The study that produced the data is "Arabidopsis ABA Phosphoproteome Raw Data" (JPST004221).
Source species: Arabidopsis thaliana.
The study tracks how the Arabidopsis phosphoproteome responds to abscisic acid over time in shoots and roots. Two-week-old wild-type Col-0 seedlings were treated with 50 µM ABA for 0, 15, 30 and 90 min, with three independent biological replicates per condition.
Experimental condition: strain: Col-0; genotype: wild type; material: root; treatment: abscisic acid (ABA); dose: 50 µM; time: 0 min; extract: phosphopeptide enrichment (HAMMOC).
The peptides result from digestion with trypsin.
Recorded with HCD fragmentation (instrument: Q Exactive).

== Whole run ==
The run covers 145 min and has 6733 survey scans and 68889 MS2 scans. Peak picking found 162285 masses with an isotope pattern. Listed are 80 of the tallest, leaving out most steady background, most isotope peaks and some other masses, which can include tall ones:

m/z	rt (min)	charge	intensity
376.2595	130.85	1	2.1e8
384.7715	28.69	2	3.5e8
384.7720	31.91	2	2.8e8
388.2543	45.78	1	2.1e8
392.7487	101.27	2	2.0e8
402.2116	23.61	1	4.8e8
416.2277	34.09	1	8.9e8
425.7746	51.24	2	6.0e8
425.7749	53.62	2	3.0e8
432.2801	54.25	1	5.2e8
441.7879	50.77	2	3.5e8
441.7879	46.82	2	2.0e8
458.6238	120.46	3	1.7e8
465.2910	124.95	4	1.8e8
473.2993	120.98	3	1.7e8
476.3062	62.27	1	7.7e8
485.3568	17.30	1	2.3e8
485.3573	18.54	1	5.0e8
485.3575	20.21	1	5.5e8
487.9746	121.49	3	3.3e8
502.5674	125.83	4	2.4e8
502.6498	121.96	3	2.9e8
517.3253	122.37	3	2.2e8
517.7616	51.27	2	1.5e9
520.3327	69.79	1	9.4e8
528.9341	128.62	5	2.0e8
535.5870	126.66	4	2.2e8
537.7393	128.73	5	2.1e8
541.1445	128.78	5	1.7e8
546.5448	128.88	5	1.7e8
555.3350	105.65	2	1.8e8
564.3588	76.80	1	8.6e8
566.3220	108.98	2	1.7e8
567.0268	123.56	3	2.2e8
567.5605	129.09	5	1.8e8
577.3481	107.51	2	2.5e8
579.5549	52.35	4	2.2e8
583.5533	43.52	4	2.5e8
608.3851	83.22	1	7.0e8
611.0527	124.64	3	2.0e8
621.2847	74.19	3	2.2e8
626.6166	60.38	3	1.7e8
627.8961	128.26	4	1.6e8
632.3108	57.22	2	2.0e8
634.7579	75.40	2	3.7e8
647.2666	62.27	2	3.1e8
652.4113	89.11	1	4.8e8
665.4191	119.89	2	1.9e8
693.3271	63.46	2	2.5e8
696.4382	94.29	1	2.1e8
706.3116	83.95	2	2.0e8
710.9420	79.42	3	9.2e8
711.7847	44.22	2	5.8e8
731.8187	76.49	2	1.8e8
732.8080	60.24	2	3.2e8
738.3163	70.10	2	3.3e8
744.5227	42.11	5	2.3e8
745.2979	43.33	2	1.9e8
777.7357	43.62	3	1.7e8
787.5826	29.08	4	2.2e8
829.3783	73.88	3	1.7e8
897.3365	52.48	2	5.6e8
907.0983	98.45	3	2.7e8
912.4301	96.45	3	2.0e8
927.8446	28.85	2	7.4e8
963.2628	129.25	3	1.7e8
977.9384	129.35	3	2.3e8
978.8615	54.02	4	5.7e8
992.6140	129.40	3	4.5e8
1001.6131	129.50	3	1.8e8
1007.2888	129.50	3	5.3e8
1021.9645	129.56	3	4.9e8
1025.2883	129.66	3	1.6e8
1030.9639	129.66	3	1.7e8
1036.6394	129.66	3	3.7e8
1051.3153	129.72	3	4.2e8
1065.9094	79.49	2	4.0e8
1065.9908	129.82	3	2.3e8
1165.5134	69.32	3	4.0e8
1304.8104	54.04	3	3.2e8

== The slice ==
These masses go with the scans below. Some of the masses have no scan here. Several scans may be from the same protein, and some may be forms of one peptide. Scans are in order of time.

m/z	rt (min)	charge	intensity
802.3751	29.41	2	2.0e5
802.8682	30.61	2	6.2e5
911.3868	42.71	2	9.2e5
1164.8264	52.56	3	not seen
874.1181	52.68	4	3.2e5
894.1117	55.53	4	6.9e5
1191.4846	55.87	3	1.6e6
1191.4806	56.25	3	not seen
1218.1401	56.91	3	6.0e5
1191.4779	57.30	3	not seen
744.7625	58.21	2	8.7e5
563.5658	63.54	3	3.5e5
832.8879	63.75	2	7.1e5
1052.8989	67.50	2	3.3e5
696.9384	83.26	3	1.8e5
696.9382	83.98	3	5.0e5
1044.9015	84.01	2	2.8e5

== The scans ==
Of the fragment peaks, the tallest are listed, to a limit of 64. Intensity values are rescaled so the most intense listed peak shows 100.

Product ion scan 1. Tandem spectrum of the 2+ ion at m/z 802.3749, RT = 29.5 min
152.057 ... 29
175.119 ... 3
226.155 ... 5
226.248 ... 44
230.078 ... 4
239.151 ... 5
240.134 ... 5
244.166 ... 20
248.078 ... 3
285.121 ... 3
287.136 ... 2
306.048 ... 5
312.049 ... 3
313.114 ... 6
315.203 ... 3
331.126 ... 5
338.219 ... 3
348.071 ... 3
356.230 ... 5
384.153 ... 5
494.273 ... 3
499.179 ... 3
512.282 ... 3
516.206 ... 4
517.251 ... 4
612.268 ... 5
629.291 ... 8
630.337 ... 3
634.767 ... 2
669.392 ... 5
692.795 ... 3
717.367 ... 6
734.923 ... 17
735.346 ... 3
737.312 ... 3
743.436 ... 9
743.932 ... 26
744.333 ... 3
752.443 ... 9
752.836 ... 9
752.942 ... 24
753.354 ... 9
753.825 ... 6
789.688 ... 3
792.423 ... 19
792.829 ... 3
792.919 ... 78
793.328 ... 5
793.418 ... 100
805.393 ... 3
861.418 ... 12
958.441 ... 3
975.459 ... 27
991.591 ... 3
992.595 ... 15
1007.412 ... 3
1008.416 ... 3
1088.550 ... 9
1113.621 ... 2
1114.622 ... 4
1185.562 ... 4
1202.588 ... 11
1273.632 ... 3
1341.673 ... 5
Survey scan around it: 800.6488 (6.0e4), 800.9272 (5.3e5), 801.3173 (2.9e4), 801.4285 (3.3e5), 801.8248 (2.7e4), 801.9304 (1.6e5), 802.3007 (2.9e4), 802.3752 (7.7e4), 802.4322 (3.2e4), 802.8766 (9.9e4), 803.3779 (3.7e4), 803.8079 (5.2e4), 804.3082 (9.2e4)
Ranked matches:
* DNTANINGSSINNNR, 99%
Source protein: Probable WRKY transcription factor 4 (WRKY4, Q9XI90)
What each peak is:
mz,ion
175.119,y(1)
230.078,b(2)
313.114,b(3)-H2O
331.126,b(3)
384.153,b(4)-H2O
499.179,b(5)-NH3
516.206,b(5)
517.251,y(4)
612.268,b(6)-NH3
629.291,b(6)
630.337,y(5)
717.367,y(6)
861.418,y(8)
958.441,y(9)-NH3
975.459,y(9)
1088.550,y(10)
1185.562,y(11)-NH3
1202.588,y(11)
1273.632,y(12)

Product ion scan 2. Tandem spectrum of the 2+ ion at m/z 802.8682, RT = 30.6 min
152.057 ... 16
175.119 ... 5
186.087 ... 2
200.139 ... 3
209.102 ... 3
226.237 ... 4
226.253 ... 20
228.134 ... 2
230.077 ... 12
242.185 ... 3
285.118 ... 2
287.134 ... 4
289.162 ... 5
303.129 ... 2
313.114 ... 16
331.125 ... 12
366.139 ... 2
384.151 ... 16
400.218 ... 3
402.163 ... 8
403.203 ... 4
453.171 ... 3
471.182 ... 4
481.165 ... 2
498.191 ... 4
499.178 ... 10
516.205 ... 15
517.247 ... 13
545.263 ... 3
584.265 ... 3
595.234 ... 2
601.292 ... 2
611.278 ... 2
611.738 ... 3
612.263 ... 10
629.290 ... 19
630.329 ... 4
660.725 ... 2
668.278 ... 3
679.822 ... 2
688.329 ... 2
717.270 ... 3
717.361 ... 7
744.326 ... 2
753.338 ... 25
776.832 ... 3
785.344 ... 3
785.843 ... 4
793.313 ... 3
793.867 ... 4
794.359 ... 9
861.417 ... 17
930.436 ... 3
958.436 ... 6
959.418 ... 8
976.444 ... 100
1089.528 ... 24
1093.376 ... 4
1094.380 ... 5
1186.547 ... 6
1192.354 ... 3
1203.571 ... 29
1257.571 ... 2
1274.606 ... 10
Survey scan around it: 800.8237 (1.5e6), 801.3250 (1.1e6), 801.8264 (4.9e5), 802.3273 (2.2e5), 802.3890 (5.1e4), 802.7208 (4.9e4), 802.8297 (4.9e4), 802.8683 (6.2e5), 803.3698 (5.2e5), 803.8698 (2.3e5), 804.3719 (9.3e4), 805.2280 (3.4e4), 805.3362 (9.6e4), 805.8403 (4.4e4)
Against scan 1, this peptide measures about 0.99 Da heavier. Shared peaks include scan 1's b(3), b(5), b(6), y(1), y(4), y(5), y(6) and y(8). Shifted by that mass: scan 1's y(9) to 976.444, y(10) to 1089.528, y(11) to 1203.571, y(12) to 1274.606.
Ranked matches:
* DNTANIN[Deamidated]GSSINNNR, 99%
Source protein: Probable WRKY transcription factor 4 (WRKY4, Q9XI90)
What each peak is:
mz,ion
175.119,y(1)
186.087,int(AN)
200.139,int(NI-CO)
228.134,int(NI)
230.077,b(2)
287.134,int(NTA)
289.162,y(2)
303.129,a(3)
313.114,b(3)-H2O
331.125,b(3)
384.151,b(4)-H2O
400.218,int(TANI)
402.163,b(4)
403.203,y(3)
498.191,b(5)-H2O
499.178,b(5)-NH3
516.205,b(5)
517.247,y(4)
545.263,y(10)++
601.292,a(6)
611.278,b(6)-H2O
612.263,b(6)-NH3
629.290,b(6)
630.329,y(5)
679.822,y(13)-NH3++
688.329,y(13)++
717.361,y(6)
793.867,precursor-H2O++
794.359,precursor-NH3++
861.417,y(8)
958.436,y(9)-H2O
959.418,y(9)-NH3
976.444,y(9)
1089.528,y(10)
1186.547,y(11)-NH3
1203.571,y(11)
1257.571,y(12)-NH3
1274.606,y(12)

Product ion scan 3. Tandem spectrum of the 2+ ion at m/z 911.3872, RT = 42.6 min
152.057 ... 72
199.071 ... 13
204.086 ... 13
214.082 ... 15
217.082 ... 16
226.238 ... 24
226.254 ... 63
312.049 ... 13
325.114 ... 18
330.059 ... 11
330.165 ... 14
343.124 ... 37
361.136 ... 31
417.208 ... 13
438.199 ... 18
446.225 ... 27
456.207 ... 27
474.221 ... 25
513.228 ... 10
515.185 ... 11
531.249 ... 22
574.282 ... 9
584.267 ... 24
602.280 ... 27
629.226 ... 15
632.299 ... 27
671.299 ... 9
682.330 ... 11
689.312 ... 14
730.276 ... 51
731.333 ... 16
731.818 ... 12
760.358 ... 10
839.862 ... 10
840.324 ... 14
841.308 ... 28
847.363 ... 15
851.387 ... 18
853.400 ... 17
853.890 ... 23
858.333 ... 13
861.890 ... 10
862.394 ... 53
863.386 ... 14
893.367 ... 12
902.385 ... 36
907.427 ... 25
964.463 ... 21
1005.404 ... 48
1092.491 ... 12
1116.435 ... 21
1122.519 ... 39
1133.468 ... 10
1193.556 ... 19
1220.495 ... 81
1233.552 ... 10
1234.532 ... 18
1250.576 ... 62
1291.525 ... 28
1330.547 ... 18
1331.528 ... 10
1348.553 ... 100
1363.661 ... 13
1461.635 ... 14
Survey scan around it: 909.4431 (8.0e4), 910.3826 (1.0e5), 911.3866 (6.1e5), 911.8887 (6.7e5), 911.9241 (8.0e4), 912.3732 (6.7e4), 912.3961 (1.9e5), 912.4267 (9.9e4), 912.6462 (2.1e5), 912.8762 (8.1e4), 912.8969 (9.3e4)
Ranked matches:
* GSSELGASQFQTNSS[Phospho]NK, 75%
* GSSELGASQFQTNS[Phospho]SNK, 25%
Too few site-determining ions to place the modification firmly.
Source protein: Probable WRKY transcription factor 4 (WRKY4, Q9XI90)
What each peak is, taking the likeliest candidate:
mz,ion
199.071,int(SE-H2O)
214.082,b(3)-H2O
217.082,int(SE)
330.165,int(SEL)
343.124,b(4)-H2O
361.136,b(4)
417.208,y(4)-H3PO4
446.225,a(5)
456.207,b(5)-H2O
474.221,b(5)
513.228,b(6)-H2O
515.185,y(4)
531.249,b(6)
574.282,a(7)
584.267,b(7)-H2O
602.280,b(7)
629.226,y(5)
632.299,y(6)-H3PO4
671.299,b(8)-H2O
682.330,y(13)-H3PO4++
689.312,b(8)
730.276,y(6)
731.333,y(13)++
760.358,y(7)-H3PO4
840.324,y(7)-H2O
841.308,y(7)-NH3
858.333,y(7)
862.394,precursor-H3PO4++
902.385,precursor-H2O++
907.427,y(8)-H3PO4
1005.404,y(8)
1092.491,b(11)
1116.435,y(9)-NH3
1122.519,y(10)-H3PO4
1133.468,y(9)
1193.556,b(12)
1220.495,y(10)
1250.576,y(12)-H3PO4
1291.525,y(11)
1330.547,y(12)-H2O
1331.528,y(12)-NH3
1348.553,y(12)
1363.661,y(13)-H3PO4
1461.635,y(13)

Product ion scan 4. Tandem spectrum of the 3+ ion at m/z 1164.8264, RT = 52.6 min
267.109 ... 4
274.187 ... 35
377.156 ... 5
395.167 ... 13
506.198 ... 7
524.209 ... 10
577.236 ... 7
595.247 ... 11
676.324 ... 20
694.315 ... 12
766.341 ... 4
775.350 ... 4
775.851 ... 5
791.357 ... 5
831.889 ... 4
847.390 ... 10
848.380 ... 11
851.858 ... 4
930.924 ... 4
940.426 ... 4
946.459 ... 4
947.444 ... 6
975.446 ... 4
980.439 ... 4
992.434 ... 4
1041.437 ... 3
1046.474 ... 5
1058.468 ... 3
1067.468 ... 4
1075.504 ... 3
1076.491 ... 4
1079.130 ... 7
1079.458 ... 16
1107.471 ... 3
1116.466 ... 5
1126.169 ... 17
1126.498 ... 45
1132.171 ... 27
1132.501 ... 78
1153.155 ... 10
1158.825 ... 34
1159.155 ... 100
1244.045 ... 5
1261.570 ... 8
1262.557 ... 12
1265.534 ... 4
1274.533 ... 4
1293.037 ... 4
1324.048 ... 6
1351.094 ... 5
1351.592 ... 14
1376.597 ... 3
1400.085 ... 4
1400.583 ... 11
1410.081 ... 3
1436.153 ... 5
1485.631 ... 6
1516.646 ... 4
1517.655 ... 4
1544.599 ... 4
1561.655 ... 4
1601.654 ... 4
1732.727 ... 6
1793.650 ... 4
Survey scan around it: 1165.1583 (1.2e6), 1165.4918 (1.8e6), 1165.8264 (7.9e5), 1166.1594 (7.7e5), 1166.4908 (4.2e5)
Ranked matches:
* EQHEAVSQATTTEHLSEAS[Phospho]DGEEVGNGETDVR, 90%
* EQHEAVSQATTTEHLS[Phospho]EASDGEEVGNGETDVR, 10%
Too few site-determining ions to place the modification firmly.
Source protein: Probable WRKY transcription factor 4 (WRKY4, Q9XI90)
What each peak is, taking the likeliest candidate:
mz,ion
267.109,int(HE)
274.187,y(2)
377.156,b(3)-H2O
395.167,b(3)
506.198,b(4)-H2O
524.209,b(4)
577.236,b(5)-H2O
595.247,b(5)
676.324,y(6)
694.315,b(6)
766.341,b(14)-H2O++
775.350,b(14)++
775.851,b(14)++ iso1
831.889,b(15)++
847.390,y(8)
930.924,b(17)-H2O++
946.459,y(9)
975.446,b(18)++
980.439,b(9)
1058.468,y(10)-NH3
1067.468,b(20)-H3PO4++
1075.504,y(10)
1079.130,y(30)+++
1079.458,y(30)+++ iso1
1116.466,b(20)++
1132.171,precursor-H3PO4+++
1132.501,precursor-H3PO4+++ iso1
1158.825,precursor-H2O+++
1159.155,precursor-NH3+++
1261.570,y(12)
1351.094,y(26)-H3PO4++
1351.592,y(26)-H3PO4++ iso1
1376.597,y(13)
1400.085,y(26)++
1400.583,y(26)++ iso1
1436.153,y(28)-H3PO4++
1516.646,y(15)-H3PO4
1517.655,y(15)-H3PO4 iso1
1732.727,y(17)-H3PO4

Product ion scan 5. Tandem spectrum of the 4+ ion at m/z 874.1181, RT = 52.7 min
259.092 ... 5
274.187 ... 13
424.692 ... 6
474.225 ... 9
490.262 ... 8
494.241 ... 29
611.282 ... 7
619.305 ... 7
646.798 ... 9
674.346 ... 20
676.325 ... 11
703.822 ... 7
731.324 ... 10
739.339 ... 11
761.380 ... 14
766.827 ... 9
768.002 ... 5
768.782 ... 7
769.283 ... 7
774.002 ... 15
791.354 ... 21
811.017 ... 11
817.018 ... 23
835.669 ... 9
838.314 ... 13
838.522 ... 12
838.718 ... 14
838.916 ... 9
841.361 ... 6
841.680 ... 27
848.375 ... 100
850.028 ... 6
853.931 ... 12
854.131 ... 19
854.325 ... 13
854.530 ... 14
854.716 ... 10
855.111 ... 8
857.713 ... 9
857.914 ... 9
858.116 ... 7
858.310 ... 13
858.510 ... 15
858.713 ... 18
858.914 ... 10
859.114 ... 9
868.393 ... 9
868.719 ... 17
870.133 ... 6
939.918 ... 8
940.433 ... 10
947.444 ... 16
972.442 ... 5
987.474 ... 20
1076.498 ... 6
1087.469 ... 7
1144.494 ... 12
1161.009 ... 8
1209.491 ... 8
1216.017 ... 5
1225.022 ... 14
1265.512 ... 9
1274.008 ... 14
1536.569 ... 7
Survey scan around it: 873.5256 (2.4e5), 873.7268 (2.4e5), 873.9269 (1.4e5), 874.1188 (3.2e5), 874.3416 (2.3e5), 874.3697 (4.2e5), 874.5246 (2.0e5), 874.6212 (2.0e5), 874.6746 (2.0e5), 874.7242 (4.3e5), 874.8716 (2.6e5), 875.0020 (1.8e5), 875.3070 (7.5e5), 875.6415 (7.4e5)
Relative to scan 4, the neutral mass is about 0.99 Da heavier. The peaks in common include that scan's y(2) and y(6). Moved by the same mass: scan 4's y(8) to 848.375, y(9) to 947.444.
Ranked matches:
* EQHEAVSQATTTEHLSEAS[Phospho]DGEEVGN[Deamidated]GETDVR, 80%
* something else, 20%
Source protein: Probable WRKY transcription factor 4 (WRKY4, Q9XI90), if the peptide is right
What each peak is:
mz,ion
274.187,y(2)
424.692,y(8)++
474.225,y(9)++
490.262,y(4)
619.305,y(5)
676.325,y(6)
791.354,y(7)
848.375,y(8)
947.444,y(9)
1209.491,b(22)++
1225.022,b(23)-H3PO4++
1274.008,b(23)++

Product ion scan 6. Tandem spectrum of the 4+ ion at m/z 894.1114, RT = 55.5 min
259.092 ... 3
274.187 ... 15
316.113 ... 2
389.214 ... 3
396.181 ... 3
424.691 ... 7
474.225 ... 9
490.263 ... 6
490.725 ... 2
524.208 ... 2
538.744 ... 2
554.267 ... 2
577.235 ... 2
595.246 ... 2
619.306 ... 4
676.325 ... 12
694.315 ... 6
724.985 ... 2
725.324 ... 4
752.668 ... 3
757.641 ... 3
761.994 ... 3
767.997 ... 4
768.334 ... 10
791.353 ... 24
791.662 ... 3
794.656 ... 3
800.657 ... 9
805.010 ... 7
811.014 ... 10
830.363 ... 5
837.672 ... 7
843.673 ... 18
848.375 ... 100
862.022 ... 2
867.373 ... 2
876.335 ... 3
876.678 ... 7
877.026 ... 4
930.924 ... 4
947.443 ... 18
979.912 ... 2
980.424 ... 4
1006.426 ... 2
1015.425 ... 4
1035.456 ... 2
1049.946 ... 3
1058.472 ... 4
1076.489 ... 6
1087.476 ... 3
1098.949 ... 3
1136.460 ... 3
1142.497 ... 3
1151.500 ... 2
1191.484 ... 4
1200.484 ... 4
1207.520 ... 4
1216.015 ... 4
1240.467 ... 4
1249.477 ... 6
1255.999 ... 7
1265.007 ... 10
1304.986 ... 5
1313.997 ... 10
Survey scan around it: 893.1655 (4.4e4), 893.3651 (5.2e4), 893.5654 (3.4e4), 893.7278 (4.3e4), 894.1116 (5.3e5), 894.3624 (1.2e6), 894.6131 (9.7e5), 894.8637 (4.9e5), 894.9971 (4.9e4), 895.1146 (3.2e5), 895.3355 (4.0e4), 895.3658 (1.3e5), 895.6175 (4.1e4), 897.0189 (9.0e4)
Relative to scan 4, the neutral mass is about 80.96 Da heavier. The peaks in common include that scan's b(4), b(5), b(6), y(2) and y(6).
Ranked matches:
* EQHEAVSQATTTEHLS[Phospho]EAS[Phospho]DGEEVGN[Deamidated]GETDVR, 90%
Source protein: Probable WRKY transcription factor 4 (WRKY4, Q9XI90)
What each peak is:
mz,ion
259.092,int(EE)
274.187,y(2)
316.113,int(GEE)
389.214,y(3)
396.181,y(7)++
424.691,y(8)++
474.225,y(9)++
490.263,y(4)
490.725,b(9)++
524.208,b(4)
538.744,y(10)++
577.235,b(5)-H2O
595.246,b(5)
619.306,y(5)
676.325,y(6)
694.315,b(6)
791.353,y(7)
830.363,y(8)-H2O
848.375,y(8)
876.335,b(23)+++
930.924,b(17)-H3PO4++
947.443,y(9)
979.912,b(17)++
1006.426,b(18)-H2O++
1015.425,b(18)++
1049.946,b(19)-H3PO4++
1058.472,y(10)-H2O
1076.489,y(10)
1200.484,b(22)-H3PO4++
1240.467,b(22)-H2O++
1249.477,b(22)++
1265.007,b(23)-H3PO4++
1304.986,b(23)-H2O++
1313.997,b(23)++

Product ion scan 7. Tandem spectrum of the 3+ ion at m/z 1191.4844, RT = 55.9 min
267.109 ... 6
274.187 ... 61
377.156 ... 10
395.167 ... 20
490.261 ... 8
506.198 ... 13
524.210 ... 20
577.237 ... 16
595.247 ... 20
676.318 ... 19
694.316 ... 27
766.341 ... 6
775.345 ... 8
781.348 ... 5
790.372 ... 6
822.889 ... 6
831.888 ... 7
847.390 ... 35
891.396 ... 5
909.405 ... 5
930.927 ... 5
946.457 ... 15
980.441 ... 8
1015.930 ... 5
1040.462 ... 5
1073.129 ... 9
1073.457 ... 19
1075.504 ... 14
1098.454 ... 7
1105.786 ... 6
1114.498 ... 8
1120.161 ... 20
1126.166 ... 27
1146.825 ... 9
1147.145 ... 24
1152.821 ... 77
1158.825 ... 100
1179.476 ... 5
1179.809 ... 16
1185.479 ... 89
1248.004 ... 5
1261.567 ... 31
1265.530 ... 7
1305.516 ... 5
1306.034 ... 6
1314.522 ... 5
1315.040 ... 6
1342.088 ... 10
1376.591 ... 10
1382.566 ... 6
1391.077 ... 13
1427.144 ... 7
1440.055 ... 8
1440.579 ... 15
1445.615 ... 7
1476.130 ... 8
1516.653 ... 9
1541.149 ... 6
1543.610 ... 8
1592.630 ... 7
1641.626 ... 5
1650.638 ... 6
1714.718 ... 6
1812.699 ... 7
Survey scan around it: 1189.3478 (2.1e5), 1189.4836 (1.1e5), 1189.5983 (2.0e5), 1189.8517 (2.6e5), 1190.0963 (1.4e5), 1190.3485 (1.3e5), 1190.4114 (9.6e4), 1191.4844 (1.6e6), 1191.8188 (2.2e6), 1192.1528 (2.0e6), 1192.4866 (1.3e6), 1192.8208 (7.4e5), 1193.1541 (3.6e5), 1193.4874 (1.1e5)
Compared with scan 4, the neutral mass is about 79.97 Da heavier. The peaks in common include scan 4's b(14)++, b(15)++, y(2), y(8), y(9), y(10), y(12) and y(13). Moved by the same mass, divided by the ion's charge: that scan's y(26)++ to 1440.055, y(30)+++ to 1105.786.
Ranked matches:
* EQHEAVSQATTTEHLS[Phospho]EAS[Phospho]DGEEVGNGETDVR, 60%
* EQHEAVSQAT[Phospho]TTEHLSEAS[Phospho]DGEEVGNGETDVR, 15%
* EQHEAVSQATT[Phospho]TEHLSEAS[Phospho]DGEEVGNGETDVR, 10%
* EQHEAVSQATTT[Phospho]EHLSEAS[Phospho]DGEEVGNGETDVR, 10%
Too few site-determining ions to place the modification firmly.
Source protein: Probable WRKY transcription factor 4 (WRKY4, Q9XI90)
What each peak is, taking the likeliest candidate:
mz,ion
267.109,int(HE)
274.187,y(2)
377.156,b(3)-H2O
395.167,b(3)
490.261,y(4)
506.198,b(4)-H2O
524.210,b(4)
577.237,b(5)-H2O
595.247,b(5)
694.316,b(6)
766.341,b(14)-H2O++
775.345,b(14)++
781.348,b(7)
790.372,y(7)
822.889,b(15)-H2O++
831.888,b(15)++
847.390,y(8)
891.396,b(8)-H2O
909.405,b(8)
930.927,b(17)-H3PO4++
946.457,y(9)
980.441,b(9)
1075.504,y(10)
1105.786,y(30)+++
1158.825,precursor-H3PO4+++
1185.479,precursor-H2O+++
1248.004,y(23)-H3PO4++
1261.567,y(12)
1376.591,y(13)
1391.077,y(26)-H3PO4++
1440.055,y(26)++
1445.615,y(14)-H3PO4
1476.130,y(28)-H3PO4++
1516.653,y(15)-H3PO4
1641.626,b(30)-NH3++
1812.699,y(17)-H3PO4

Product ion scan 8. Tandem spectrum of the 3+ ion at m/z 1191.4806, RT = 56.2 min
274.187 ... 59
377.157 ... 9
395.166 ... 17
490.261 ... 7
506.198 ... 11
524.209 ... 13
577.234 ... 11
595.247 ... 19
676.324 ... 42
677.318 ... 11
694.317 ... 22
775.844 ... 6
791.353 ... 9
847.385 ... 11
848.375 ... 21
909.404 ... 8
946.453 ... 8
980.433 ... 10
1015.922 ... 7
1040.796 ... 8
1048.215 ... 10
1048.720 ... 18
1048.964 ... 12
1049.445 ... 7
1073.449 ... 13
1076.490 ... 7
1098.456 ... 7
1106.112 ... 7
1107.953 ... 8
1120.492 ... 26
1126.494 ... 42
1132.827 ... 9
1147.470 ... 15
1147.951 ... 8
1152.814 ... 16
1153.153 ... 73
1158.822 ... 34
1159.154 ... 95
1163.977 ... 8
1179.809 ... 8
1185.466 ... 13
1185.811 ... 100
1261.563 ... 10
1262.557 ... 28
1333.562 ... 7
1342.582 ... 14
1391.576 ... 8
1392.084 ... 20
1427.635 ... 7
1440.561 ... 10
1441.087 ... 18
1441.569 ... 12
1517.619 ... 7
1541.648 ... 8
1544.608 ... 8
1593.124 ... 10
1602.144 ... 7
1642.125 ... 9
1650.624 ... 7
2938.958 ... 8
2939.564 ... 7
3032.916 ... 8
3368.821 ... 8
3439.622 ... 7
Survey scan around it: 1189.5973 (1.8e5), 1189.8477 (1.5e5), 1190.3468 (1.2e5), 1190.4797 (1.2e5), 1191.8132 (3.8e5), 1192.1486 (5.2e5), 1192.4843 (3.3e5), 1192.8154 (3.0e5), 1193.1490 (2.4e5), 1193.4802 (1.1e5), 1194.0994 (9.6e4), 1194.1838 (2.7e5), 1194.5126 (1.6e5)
Ranked matches:
* EQHEAVSQATTTEHLS[Phospho]EAS[Phospho]DGEEVGNGETDVR, 30%
* EQHEAVSQAT[Phospho]TTEHLS[Phospho]EASDGEEVGNGETDVR, 15%
* EQHEAVSQATT[Phospho]TEHLS[Phospho]EASDGEEVGNGETDVR, 10%
* EQHEAVSQATTT[Phospho]EHLS[Phospho]EASDGEEVGNGETDVR, 10%
* something else, 35%
Too few site-determining ions to place the modification firmly.
Source protein: Probable WRKY transcription factor 4 (WRKY4, Q9XI90), if the peptide is right
What each peak is, taking the likeliest candidate:
mz,ion
274.187,y(2)
377.157,b(3)-H2O
395.166,b(3)
490.261,y(4)
506.198,b(4)-H2O
524.209,b(4)
577.234,b(5)-H2O
595.247,b(5)
676.324,y(6)
694.317,b(6)
847.385,y(8)
909.404,b(8)
946.453,y(9)
980.433,b(9)
1158.822,precursor-H3PO4+++
1159.154,precursor-H3PO4+++ iso1
1185.466,precursor-H2O+++
1185.811,precursor-NH3+++
1261.563,y(12)

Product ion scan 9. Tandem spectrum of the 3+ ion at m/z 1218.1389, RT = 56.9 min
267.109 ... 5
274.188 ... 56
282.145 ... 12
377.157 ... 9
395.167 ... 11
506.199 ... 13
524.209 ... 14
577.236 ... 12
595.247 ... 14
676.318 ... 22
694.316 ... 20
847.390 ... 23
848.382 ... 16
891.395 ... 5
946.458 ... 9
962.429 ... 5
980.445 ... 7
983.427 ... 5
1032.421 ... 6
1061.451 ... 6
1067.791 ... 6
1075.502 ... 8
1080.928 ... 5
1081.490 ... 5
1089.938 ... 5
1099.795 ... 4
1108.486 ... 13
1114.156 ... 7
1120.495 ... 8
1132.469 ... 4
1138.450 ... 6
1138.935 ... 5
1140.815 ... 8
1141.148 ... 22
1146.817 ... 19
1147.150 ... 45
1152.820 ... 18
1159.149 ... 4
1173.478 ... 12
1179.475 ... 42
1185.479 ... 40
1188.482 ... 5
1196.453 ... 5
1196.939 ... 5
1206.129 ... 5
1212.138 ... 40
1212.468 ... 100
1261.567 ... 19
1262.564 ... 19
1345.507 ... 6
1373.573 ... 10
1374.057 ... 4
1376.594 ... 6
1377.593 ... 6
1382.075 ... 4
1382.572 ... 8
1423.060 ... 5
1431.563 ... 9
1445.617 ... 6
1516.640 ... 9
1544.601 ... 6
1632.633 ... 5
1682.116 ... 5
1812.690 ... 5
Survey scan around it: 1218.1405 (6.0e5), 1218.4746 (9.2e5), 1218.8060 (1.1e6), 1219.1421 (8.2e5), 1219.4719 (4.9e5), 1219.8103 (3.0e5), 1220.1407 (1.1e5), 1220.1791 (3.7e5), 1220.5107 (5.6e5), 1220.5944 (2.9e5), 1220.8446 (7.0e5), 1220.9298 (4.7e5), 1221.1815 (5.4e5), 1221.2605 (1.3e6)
Ranked matches:
* EQHEAVSQATT[Phospho]TEHLS[Phospho]EAS[Phospho]DGEEVGNGETDVR, 50%
* EQHEAVSQATTT[Phospho]EHLS[Phospho]EAS[Phospho]DGEEVGNGETDVR, 40%
* EQHEAVSQAT[Phospho]TTEHLS[Phospho]EAS[Phospho]DGEEVGNGETDVR, 5%
Too few site-determining ions to place the modification firmly.
Source protein: Probable WRKY transcription factor 4 (WRKY4, Q9XI90)
What each peak is, taking the likeliest candidate:
mz,ion
267.109,int(HE)
274.188,y(2)
377.157,b(3)-H2O
395.167,b(3)
506.199,b(4)-H2O
524.209,b(4)
577.236,b(5)-H2O
595.247,b(5)
694.316,b(6)
847.390,y(8)
891.395,b(8)-H2O
946.458,y(9)
962.429,b(9)-H2O
980.445,b(9)
1075.502,y(10)
1081.490,b(10)
1185.479,precursor-H3PO4+++
1212.138,precursor-H2O+++
1212.468,precursor-NH3+++
1261.567,y(12)
1262.564,y(12) iso1
1376.594,y(13)
1377.593,y(13) iso1
1445.617,y(14)-H3PO4
1516.640,y(15)-H3PO4
1812.690,y(17)-H3PO4

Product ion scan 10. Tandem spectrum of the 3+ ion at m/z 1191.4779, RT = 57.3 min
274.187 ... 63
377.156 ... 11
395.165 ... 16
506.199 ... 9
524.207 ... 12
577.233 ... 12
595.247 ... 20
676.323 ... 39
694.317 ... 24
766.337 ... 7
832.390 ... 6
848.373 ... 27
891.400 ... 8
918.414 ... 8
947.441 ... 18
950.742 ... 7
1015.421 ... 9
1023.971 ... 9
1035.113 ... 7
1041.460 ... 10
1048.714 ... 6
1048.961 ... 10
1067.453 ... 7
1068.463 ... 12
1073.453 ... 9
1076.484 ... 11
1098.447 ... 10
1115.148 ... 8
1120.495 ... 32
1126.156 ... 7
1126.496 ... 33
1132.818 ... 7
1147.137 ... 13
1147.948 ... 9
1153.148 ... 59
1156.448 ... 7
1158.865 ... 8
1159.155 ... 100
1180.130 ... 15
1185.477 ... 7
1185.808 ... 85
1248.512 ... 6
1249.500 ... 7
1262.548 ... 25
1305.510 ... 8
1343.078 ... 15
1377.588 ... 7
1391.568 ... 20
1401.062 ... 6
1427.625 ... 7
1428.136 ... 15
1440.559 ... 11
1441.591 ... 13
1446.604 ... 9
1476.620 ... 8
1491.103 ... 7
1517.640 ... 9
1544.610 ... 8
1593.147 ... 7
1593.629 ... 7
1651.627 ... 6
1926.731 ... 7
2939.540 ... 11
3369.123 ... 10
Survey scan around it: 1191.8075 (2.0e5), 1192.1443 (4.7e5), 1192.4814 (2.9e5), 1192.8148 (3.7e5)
Ranked matches:
* EQHEAVS[Phospho]QATTTEHLS[Phospho]EASDGEEVGNGETDVR, 15%
* EQHEAVS[Phospho]QATTTEHLSEAS[Phospho]DGEEVGNGETDVR, 15%
* EQHEAVSQAT[Phospho]TTEHLS[Phospho]EASDGEEVGNGETDVR, 10%
* EQHEAVSQAT[Phospho]TTEHLSEAS[Phospho]DGEEVGNGETDVR, 10%
* something else, 50%
Too few site-determining ions to place the modification firmly.
Source protein: Probable WRKY transcription factor 4 (WRKY4, Q9XI90), if the peptide is right
What each peak is, taking the likeliest candidate:
mz,ion
274.187,y(2)
377.156,b(3)-H2O
395.165,b(3)
506.199,b(4)-H2O
524.207,b(4)
577.233,b(5)-H2O
595.247,b(5)
676.323,y(6)
694.317,b(6)
766.337,b(14)-H3PO4++
891.400,b(8)-H3PO4
1147.948,b(20)-NH3++
1156.448,b(20)++
1185.477,precursor-H2O+++
1185.808,precursor-NH3+++
1248.512,y(23)-NH3++
1343.078,b(25)-H3PO4++
1440.559,b(26)-NH3++
1446.604,y(14)-NH3
1517.640,y(15)-NH3
1926.731,y(18)-NH3

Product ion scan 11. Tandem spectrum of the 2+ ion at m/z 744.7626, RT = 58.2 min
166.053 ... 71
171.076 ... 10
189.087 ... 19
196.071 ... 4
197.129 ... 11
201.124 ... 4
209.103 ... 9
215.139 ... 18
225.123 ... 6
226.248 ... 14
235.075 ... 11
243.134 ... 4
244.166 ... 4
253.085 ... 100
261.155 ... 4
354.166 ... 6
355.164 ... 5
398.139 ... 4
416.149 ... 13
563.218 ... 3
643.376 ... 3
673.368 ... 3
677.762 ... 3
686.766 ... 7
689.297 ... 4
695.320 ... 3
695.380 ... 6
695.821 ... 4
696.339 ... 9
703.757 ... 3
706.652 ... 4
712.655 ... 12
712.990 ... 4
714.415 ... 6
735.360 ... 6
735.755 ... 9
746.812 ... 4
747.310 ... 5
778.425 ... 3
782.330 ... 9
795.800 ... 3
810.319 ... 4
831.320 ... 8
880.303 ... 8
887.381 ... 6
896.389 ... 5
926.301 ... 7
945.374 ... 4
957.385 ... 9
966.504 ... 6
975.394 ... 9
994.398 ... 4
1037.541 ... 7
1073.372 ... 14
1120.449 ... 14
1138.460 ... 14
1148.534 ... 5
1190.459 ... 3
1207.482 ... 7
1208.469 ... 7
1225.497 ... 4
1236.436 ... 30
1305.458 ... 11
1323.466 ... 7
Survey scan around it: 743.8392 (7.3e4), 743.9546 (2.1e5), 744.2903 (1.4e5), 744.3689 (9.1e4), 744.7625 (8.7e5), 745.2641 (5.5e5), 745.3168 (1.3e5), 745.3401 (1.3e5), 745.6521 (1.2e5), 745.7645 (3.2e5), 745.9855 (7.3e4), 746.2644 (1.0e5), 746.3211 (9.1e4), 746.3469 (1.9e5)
Ranked matches:
* GSSFNHT[Phospho]DFYSM[Oxidation], 35%
* GSS[Phospho]FNHTDFYSM[Oxidation], 20%
* something else, 45%
Too few site-determining ions to place the modification firmly.
Source protein: Auxin efflux carrier component 1 (PIN1, Q9C6B8), if the peptide is right
What each peak is, taking the likeliest candidate:
mz,ion
166.053,y(1)
189.087,y(2)-CH4SO
235.075,y(2)-H2O
253.085,y(2)
398.139,y(3)-H2O
416.149,y(3)
563.218,y(4)
735.755,precursor-H2O++
926.301,b(8)
975.394,b(9)-H3PO4
1073.372,b(9)
1138.460,b(10)-H3PO4
1225.497,b(11)-H3PO4
1236.436,b(10)
1305.458,b(11)-H2O
1323.466,b(11)

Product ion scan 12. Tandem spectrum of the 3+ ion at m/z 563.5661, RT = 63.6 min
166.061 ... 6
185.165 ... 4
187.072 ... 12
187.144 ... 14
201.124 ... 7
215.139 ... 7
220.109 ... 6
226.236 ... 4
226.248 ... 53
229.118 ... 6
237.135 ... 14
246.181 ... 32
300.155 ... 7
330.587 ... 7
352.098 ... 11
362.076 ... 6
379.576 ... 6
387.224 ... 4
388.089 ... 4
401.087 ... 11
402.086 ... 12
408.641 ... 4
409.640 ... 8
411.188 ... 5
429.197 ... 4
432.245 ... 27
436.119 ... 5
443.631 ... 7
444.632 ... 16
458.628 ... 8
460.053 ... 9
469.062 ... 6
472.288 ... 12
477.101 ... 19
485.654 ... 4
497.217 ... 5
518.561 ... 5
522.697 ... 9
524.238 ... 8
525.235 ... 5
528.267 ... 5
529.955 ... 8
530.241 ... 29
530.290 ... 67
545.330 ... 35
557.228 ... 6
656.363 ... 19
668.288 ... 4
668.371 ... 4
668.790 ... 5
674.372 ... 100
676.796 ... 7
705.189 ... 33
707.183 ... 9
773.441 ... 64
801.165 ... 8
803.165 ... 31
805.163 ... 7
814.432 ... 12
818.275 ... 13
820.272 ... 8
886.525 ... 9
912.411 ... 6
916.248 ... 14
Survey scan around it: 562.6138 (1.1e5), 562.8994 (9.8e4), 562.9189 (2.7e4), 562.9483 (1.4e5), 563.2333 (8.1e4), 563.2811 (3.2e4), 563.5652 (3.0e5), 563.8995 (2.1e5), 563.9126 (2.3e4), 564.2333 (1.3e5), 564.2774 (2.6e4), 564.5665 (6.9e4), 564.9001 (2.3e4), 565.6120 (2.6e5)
Ranked matches: unassigned

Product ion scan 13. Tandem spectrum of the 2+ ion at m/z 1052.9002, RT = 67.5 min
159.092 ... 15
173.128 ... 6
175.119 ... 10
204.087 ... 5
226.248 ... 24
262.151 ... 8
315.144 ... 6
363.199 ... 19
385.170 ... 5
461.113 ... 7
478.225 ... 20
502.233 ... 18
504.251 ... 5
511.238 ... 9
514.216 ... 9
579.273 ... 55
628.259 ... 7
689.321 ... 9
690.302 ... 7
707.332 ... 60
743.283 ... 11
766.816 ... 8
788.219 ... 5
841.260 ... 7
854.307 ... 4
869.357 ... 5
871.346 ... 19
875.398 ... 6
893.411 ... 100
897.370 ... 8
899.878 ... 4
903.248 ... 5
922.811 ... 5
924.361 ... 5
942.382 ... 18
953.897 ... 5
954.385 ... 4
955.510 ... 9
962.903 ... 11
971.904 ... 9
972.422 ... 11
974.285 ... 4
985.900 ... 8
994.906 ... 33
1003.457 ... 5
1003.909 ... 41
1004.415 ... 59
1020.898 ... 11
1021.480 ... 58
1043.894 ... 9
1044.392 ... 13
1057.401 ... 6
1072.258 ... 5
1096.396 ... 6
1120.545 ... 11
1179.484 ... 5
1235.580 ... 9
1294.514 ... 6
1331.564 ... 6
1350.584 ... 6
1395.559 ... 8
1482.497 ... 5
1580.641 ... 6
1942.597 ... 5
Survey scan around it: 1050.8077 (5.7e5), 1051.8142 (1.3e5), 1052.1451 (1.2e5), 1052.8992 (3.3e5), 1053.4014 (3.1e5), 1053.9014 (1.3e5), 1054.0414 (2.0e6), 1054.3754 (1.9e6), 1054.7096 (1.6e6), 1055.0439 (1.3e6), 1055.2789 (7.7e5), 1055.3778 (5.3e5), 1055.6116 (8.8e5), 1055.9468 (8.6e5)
Ranked matches:
* GSS[Phospho]FNHTDFYSM[Oxidation]MASGGGR, 40%
* GS[Phospho]SFNHTDFYSM[Oxidation]MASGGGR, 25%
* GS[Phospho]SFNHTDFYSMM[Oxidation]ASGGGR, 25%
Too few site-determining ions to place the modification firmly.
Source protein: Auxin efflux carrier component 1 (PIN1, Q9C6B8)
What each peak is, taking the likeliest candidate:
mz,ion
175.119,y(1)
504.251,y(6)
766.816,y(14)++
869.357,y(9)
897.370,y(16)++
1003.909,precursor-H3PO4++
1004.415,precursor-H3PO4++ iso1
1020.898,precursor-CH4SO++
1043.894,precursor-H2O++
1044.392,precursor-H2O++ iso1
1179.484,y(11)
1294.514,y(12)
1331.564,y(13)-CH4SO
1395.559,y(13)

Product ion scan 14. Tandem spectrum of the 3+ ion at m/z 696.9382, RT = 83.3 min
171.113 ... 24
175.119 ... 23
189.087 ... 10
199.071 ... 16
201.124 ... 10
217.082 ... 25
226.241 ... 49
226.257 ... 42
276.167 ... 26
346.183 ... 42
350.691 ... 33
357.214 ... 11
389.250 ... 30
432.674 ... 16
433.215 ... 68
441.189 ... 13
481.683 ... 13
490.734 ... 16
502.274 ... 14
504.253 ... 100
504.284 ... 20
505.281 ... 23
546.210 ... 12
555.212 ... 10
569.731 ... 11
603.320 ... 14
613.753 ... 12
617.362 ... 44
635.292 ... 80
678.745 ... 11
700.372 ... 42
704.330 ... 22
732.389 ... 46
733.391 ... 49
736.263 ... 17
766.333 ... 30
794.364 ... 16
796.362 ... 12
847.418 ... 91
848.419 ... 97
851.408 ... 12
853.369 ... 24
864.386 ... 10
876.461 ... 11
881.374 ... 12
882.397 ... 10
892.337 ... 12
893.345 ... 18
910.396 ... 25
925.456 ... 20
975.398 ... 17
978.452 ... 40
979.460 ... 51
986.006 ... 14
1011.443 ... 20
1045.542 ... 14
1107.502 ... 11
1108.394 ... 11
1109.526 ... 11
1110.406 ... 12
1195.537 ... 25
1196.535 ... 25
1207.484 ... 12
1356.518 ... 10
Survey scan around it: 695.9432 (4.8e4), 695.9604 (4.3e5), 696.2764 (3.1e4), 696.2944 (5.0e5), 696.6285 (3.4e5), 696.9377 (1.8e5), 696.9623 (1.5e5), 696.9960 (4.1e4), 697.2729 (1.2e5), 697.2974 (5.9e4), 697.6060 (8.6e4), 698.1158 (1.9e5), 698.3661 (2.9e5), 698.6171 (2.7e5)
Ranked matches:
* GSS[Phospho]FNHTDFYSMMASGGGR, 35%
* GS[Phospho]SFNHTDFYSMMASGGGR, 30%
* GSSFNHT[Phospho]DFYSMMASGGGR, 20%
Too few site-determining ions to place the modification firmly.
Source protein: Auxin efflux carrier component 1 (PIN1, Q9C6B8)
What each peak is, taking the likeliest candidate:
mz,ion
175.119,y(1)
346.183,y(4)
433.215,y(5)
504.253,y(6)
569.731,b(10)-H3PO4++
635.292,y(7)
766.333,y(8)
853.369,y(9)
975.398,b(9)-H3PO4

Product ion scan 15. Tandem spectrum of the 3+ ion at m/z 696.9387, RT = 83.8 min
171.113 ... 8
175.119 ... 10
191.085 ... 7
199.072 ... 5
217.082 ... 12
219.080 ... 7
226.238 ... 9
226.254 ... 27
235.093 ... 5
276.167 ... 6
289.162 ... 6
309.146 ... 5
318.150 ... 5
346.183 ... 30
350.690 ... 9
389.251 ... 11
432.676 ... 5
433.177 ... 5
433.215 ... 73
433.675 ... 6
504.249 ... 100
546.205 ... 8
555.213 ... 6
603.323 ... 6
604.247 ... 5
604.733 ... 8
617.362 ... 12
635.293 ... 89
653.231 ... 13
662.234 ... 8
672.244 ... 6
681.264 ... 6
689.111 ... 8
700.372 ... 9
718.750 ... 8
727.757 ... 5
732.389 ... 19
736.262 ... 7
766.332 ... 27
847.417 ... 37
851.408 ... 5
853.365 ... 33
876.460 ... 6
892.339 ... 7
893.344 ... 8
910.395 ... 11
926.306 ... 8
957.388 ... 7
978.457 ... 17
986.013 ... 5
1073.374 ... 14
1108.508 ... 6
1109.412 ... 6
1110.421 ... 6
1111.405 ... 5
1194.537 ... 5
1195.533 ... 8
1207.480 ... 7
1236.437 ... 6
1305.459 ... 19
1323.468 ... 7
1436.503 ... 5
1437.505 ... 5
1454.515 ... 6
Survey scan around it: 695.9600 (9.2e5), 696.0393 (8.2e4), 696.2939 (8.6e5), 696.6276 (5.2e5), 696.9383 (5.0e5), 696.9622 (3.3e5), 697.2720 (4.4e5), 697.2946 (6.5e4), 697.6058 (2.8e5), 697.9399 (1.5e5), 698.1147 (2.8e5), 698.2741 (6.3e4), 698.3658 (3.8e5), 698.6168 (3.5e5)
Ranked matches:
* GSS[Phospho]FNHTDFYSMMASGGGR, 40%
* GS[Phospho]SFNHTDFYSMMASGGGR, 35%
* GSSFNHT[Phospho]DFYSMMASGGGR, 20%
Too few site-determining ions to place the modification firmly.
Source protein: Auxin efflux carrier component 1 (PIN1, Q9C6B8)
What each peak is, taking the likeliest candidate:
mz,ion
175.119,y(1)
191.085,int(SM-CO)
199.072,int(TD-H2O)
217.082,int(TD)
219.080,int(SM)
289.162,y(3)
309.146,y(7)-H2O++
318.150,y(7)++
346.183,y(4)
433.215,y(5)
504.249,y(6)
635.293,y(7)
653.231,b(11)-H2O++
662.234,b(11)++
718.750,b(12)-H2O++
727.757,b(12)++
766.332,y(8)
853.365,y(9)
926.306,b(8)
1073.374,b(9)
1236.437,b(10)
1305.459,b(11)-H2O
1323.468,b(11)
1436.503,b(12)-H2O
1437.505,b(12)-H2O iso1
1454.515,b(12)

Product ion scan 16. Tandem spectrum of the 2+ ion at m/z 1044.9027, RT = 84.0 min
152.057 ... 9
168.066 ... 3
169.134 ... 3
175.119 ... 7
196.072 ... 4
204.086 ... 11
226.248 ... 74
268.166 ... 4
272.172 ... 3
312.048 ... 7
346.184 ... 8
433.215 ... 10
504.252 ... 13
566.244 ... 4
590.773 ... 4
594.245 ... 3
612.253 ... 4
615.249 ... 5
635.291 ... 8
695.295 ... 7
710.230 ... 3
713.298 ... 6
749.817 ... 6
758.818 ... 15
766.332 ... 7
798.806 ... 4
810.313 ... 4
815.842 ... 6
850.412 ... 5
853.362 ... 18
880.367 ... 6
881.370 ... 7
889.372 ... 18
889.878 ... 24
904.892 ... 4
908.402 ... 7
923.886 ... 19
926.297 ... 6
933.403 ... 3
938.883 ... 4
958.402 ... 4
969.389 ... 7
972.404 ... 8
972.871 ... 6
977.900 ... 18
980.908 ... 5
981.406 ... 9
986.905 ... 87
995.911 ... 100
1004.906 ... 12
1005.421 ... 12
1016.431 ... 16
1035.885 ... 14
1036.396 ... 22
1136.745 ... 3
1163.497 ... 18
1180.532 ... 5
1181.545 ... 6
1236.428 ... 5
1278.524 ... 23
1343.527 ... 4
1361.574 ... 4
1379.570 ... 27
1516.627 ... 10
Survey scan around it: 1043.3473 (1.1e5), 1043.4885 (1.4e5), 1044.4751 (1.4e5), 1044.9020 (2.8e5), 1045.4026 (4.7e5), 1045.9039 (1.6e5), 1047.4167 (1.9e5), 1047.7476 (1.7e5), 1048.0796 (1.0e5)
Ranked matches:
* GSS[Phospho]FNHTDFYSMMASGGGR, 98%
Source protein: Auxin efflux carrier component 1 (PIN1, Q9C6B8)
What each peak is:
mz,ion
175.119,y(1)
346.184,y(4)
433.215,y(5)
504.252,y(6)
612.253,b(6)-H3PO4
635.291,y(7)
710.230,b(6)
713.298,b(7)-H3PO4
749.817,y(14)-H2O++
758.818,y(14)++
766.332,y(8)
815.842,y(15)++
853.362,y(9)
880.367,y(16)-H2O++
889.372,y(16)++
889.878,y(16)++ iso1
923.886,y(17)-H3PO4++
926.297,b(8)
972.871,y(17)++
995.911,precursor-H3PO4++
1016.431,y(10)
1035.885,precursor-H2O++
1036.396,precursor-NH3++
1163.497,y(11)
1236.428,b(10)
1278.524,y(12)
1379.570,y(13)
1516.627,y(14)

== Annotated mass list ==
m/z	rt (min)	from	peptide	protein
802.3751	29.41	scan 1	DNTANINGSSINNNR	WRKY4
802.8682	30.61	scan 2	DNTANIN[Deamidated]GSSINNNR	WRKY4
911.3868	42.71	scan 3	GSSELGASQFQTNSS[Phospho]NK (site uncertain)	WRKY4
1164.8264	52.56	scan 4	EQHEAVSQATTTEHLSEAS[Phospho]DGEEVGNGETDVR (site uncertain)	WRKY4
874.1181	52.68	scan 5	EQHEAVSQATTTEHLSEAS[Phospho]DGEEVGN[Deamidated]GETDVR (uncertain)	WRKY4, if the peptide is right
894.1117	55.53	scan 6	EQHEAVSQATTTEHLS[Phospho]EAS[Phospho]DGEEVGN[Deamidated]GETDVR	WRKY4
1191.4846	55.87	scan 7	EQHEAVSQATTTEHLS[Phospho]EAS[Phospho]DGEEVGNGETDVR (site uncertain)	WRKY4
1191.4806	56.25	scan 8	EQHEAVSQATTTEHLS[Phospho]EAS[Phospho]DGEEVGNGETDVR (only a guess)	WRKY4, if the peptide is right
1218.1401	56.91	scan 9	EQHEAVSQATT[Phospho]TEHLS[Phospho]EAS[Phospho]DGEEVGNGETDVR (site uncertain)	WRKY4
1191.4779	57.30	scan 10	EQHEAVS[Phospho]QATTTEHLS[Phospho]EASDGEEVGNGETDVR (only a guess)	WRKY4, if the peptide is right
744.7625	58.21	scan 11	GSSFNHT[Phospho]DFYSM[Oxidation] (only a guess)	PIN1, if the peptide is right
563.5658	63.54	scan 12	unassigned	-
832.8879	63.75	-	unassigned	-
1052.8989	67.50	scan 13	GSS[Phospho]FNHTDFYSM[Oxidation]MASGGGR (site uncertain)	PIN1
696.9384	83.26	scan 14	GSS[Phospho]FNHTDFYSMMASGGGR (site uncertain)	PIN1
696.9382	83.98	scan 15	GSS[Phospho]FNHTDFYSMMASGGGR (site uncertain)	PIN1
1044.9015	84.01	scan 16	GSS[Phospho]FNHTDFYSMMASGGGR	PIN1

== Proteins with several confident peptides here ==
- Scans 1, 2, 3, 4, 6, 7 and 9: 3 peptides of Probable WRKY transcription factor 4 (WRKY4, Q9XI90). These scans cover residues 296-327 and 331-362 of its 514 residues. Scans 5, 8 and 10 may belong here too.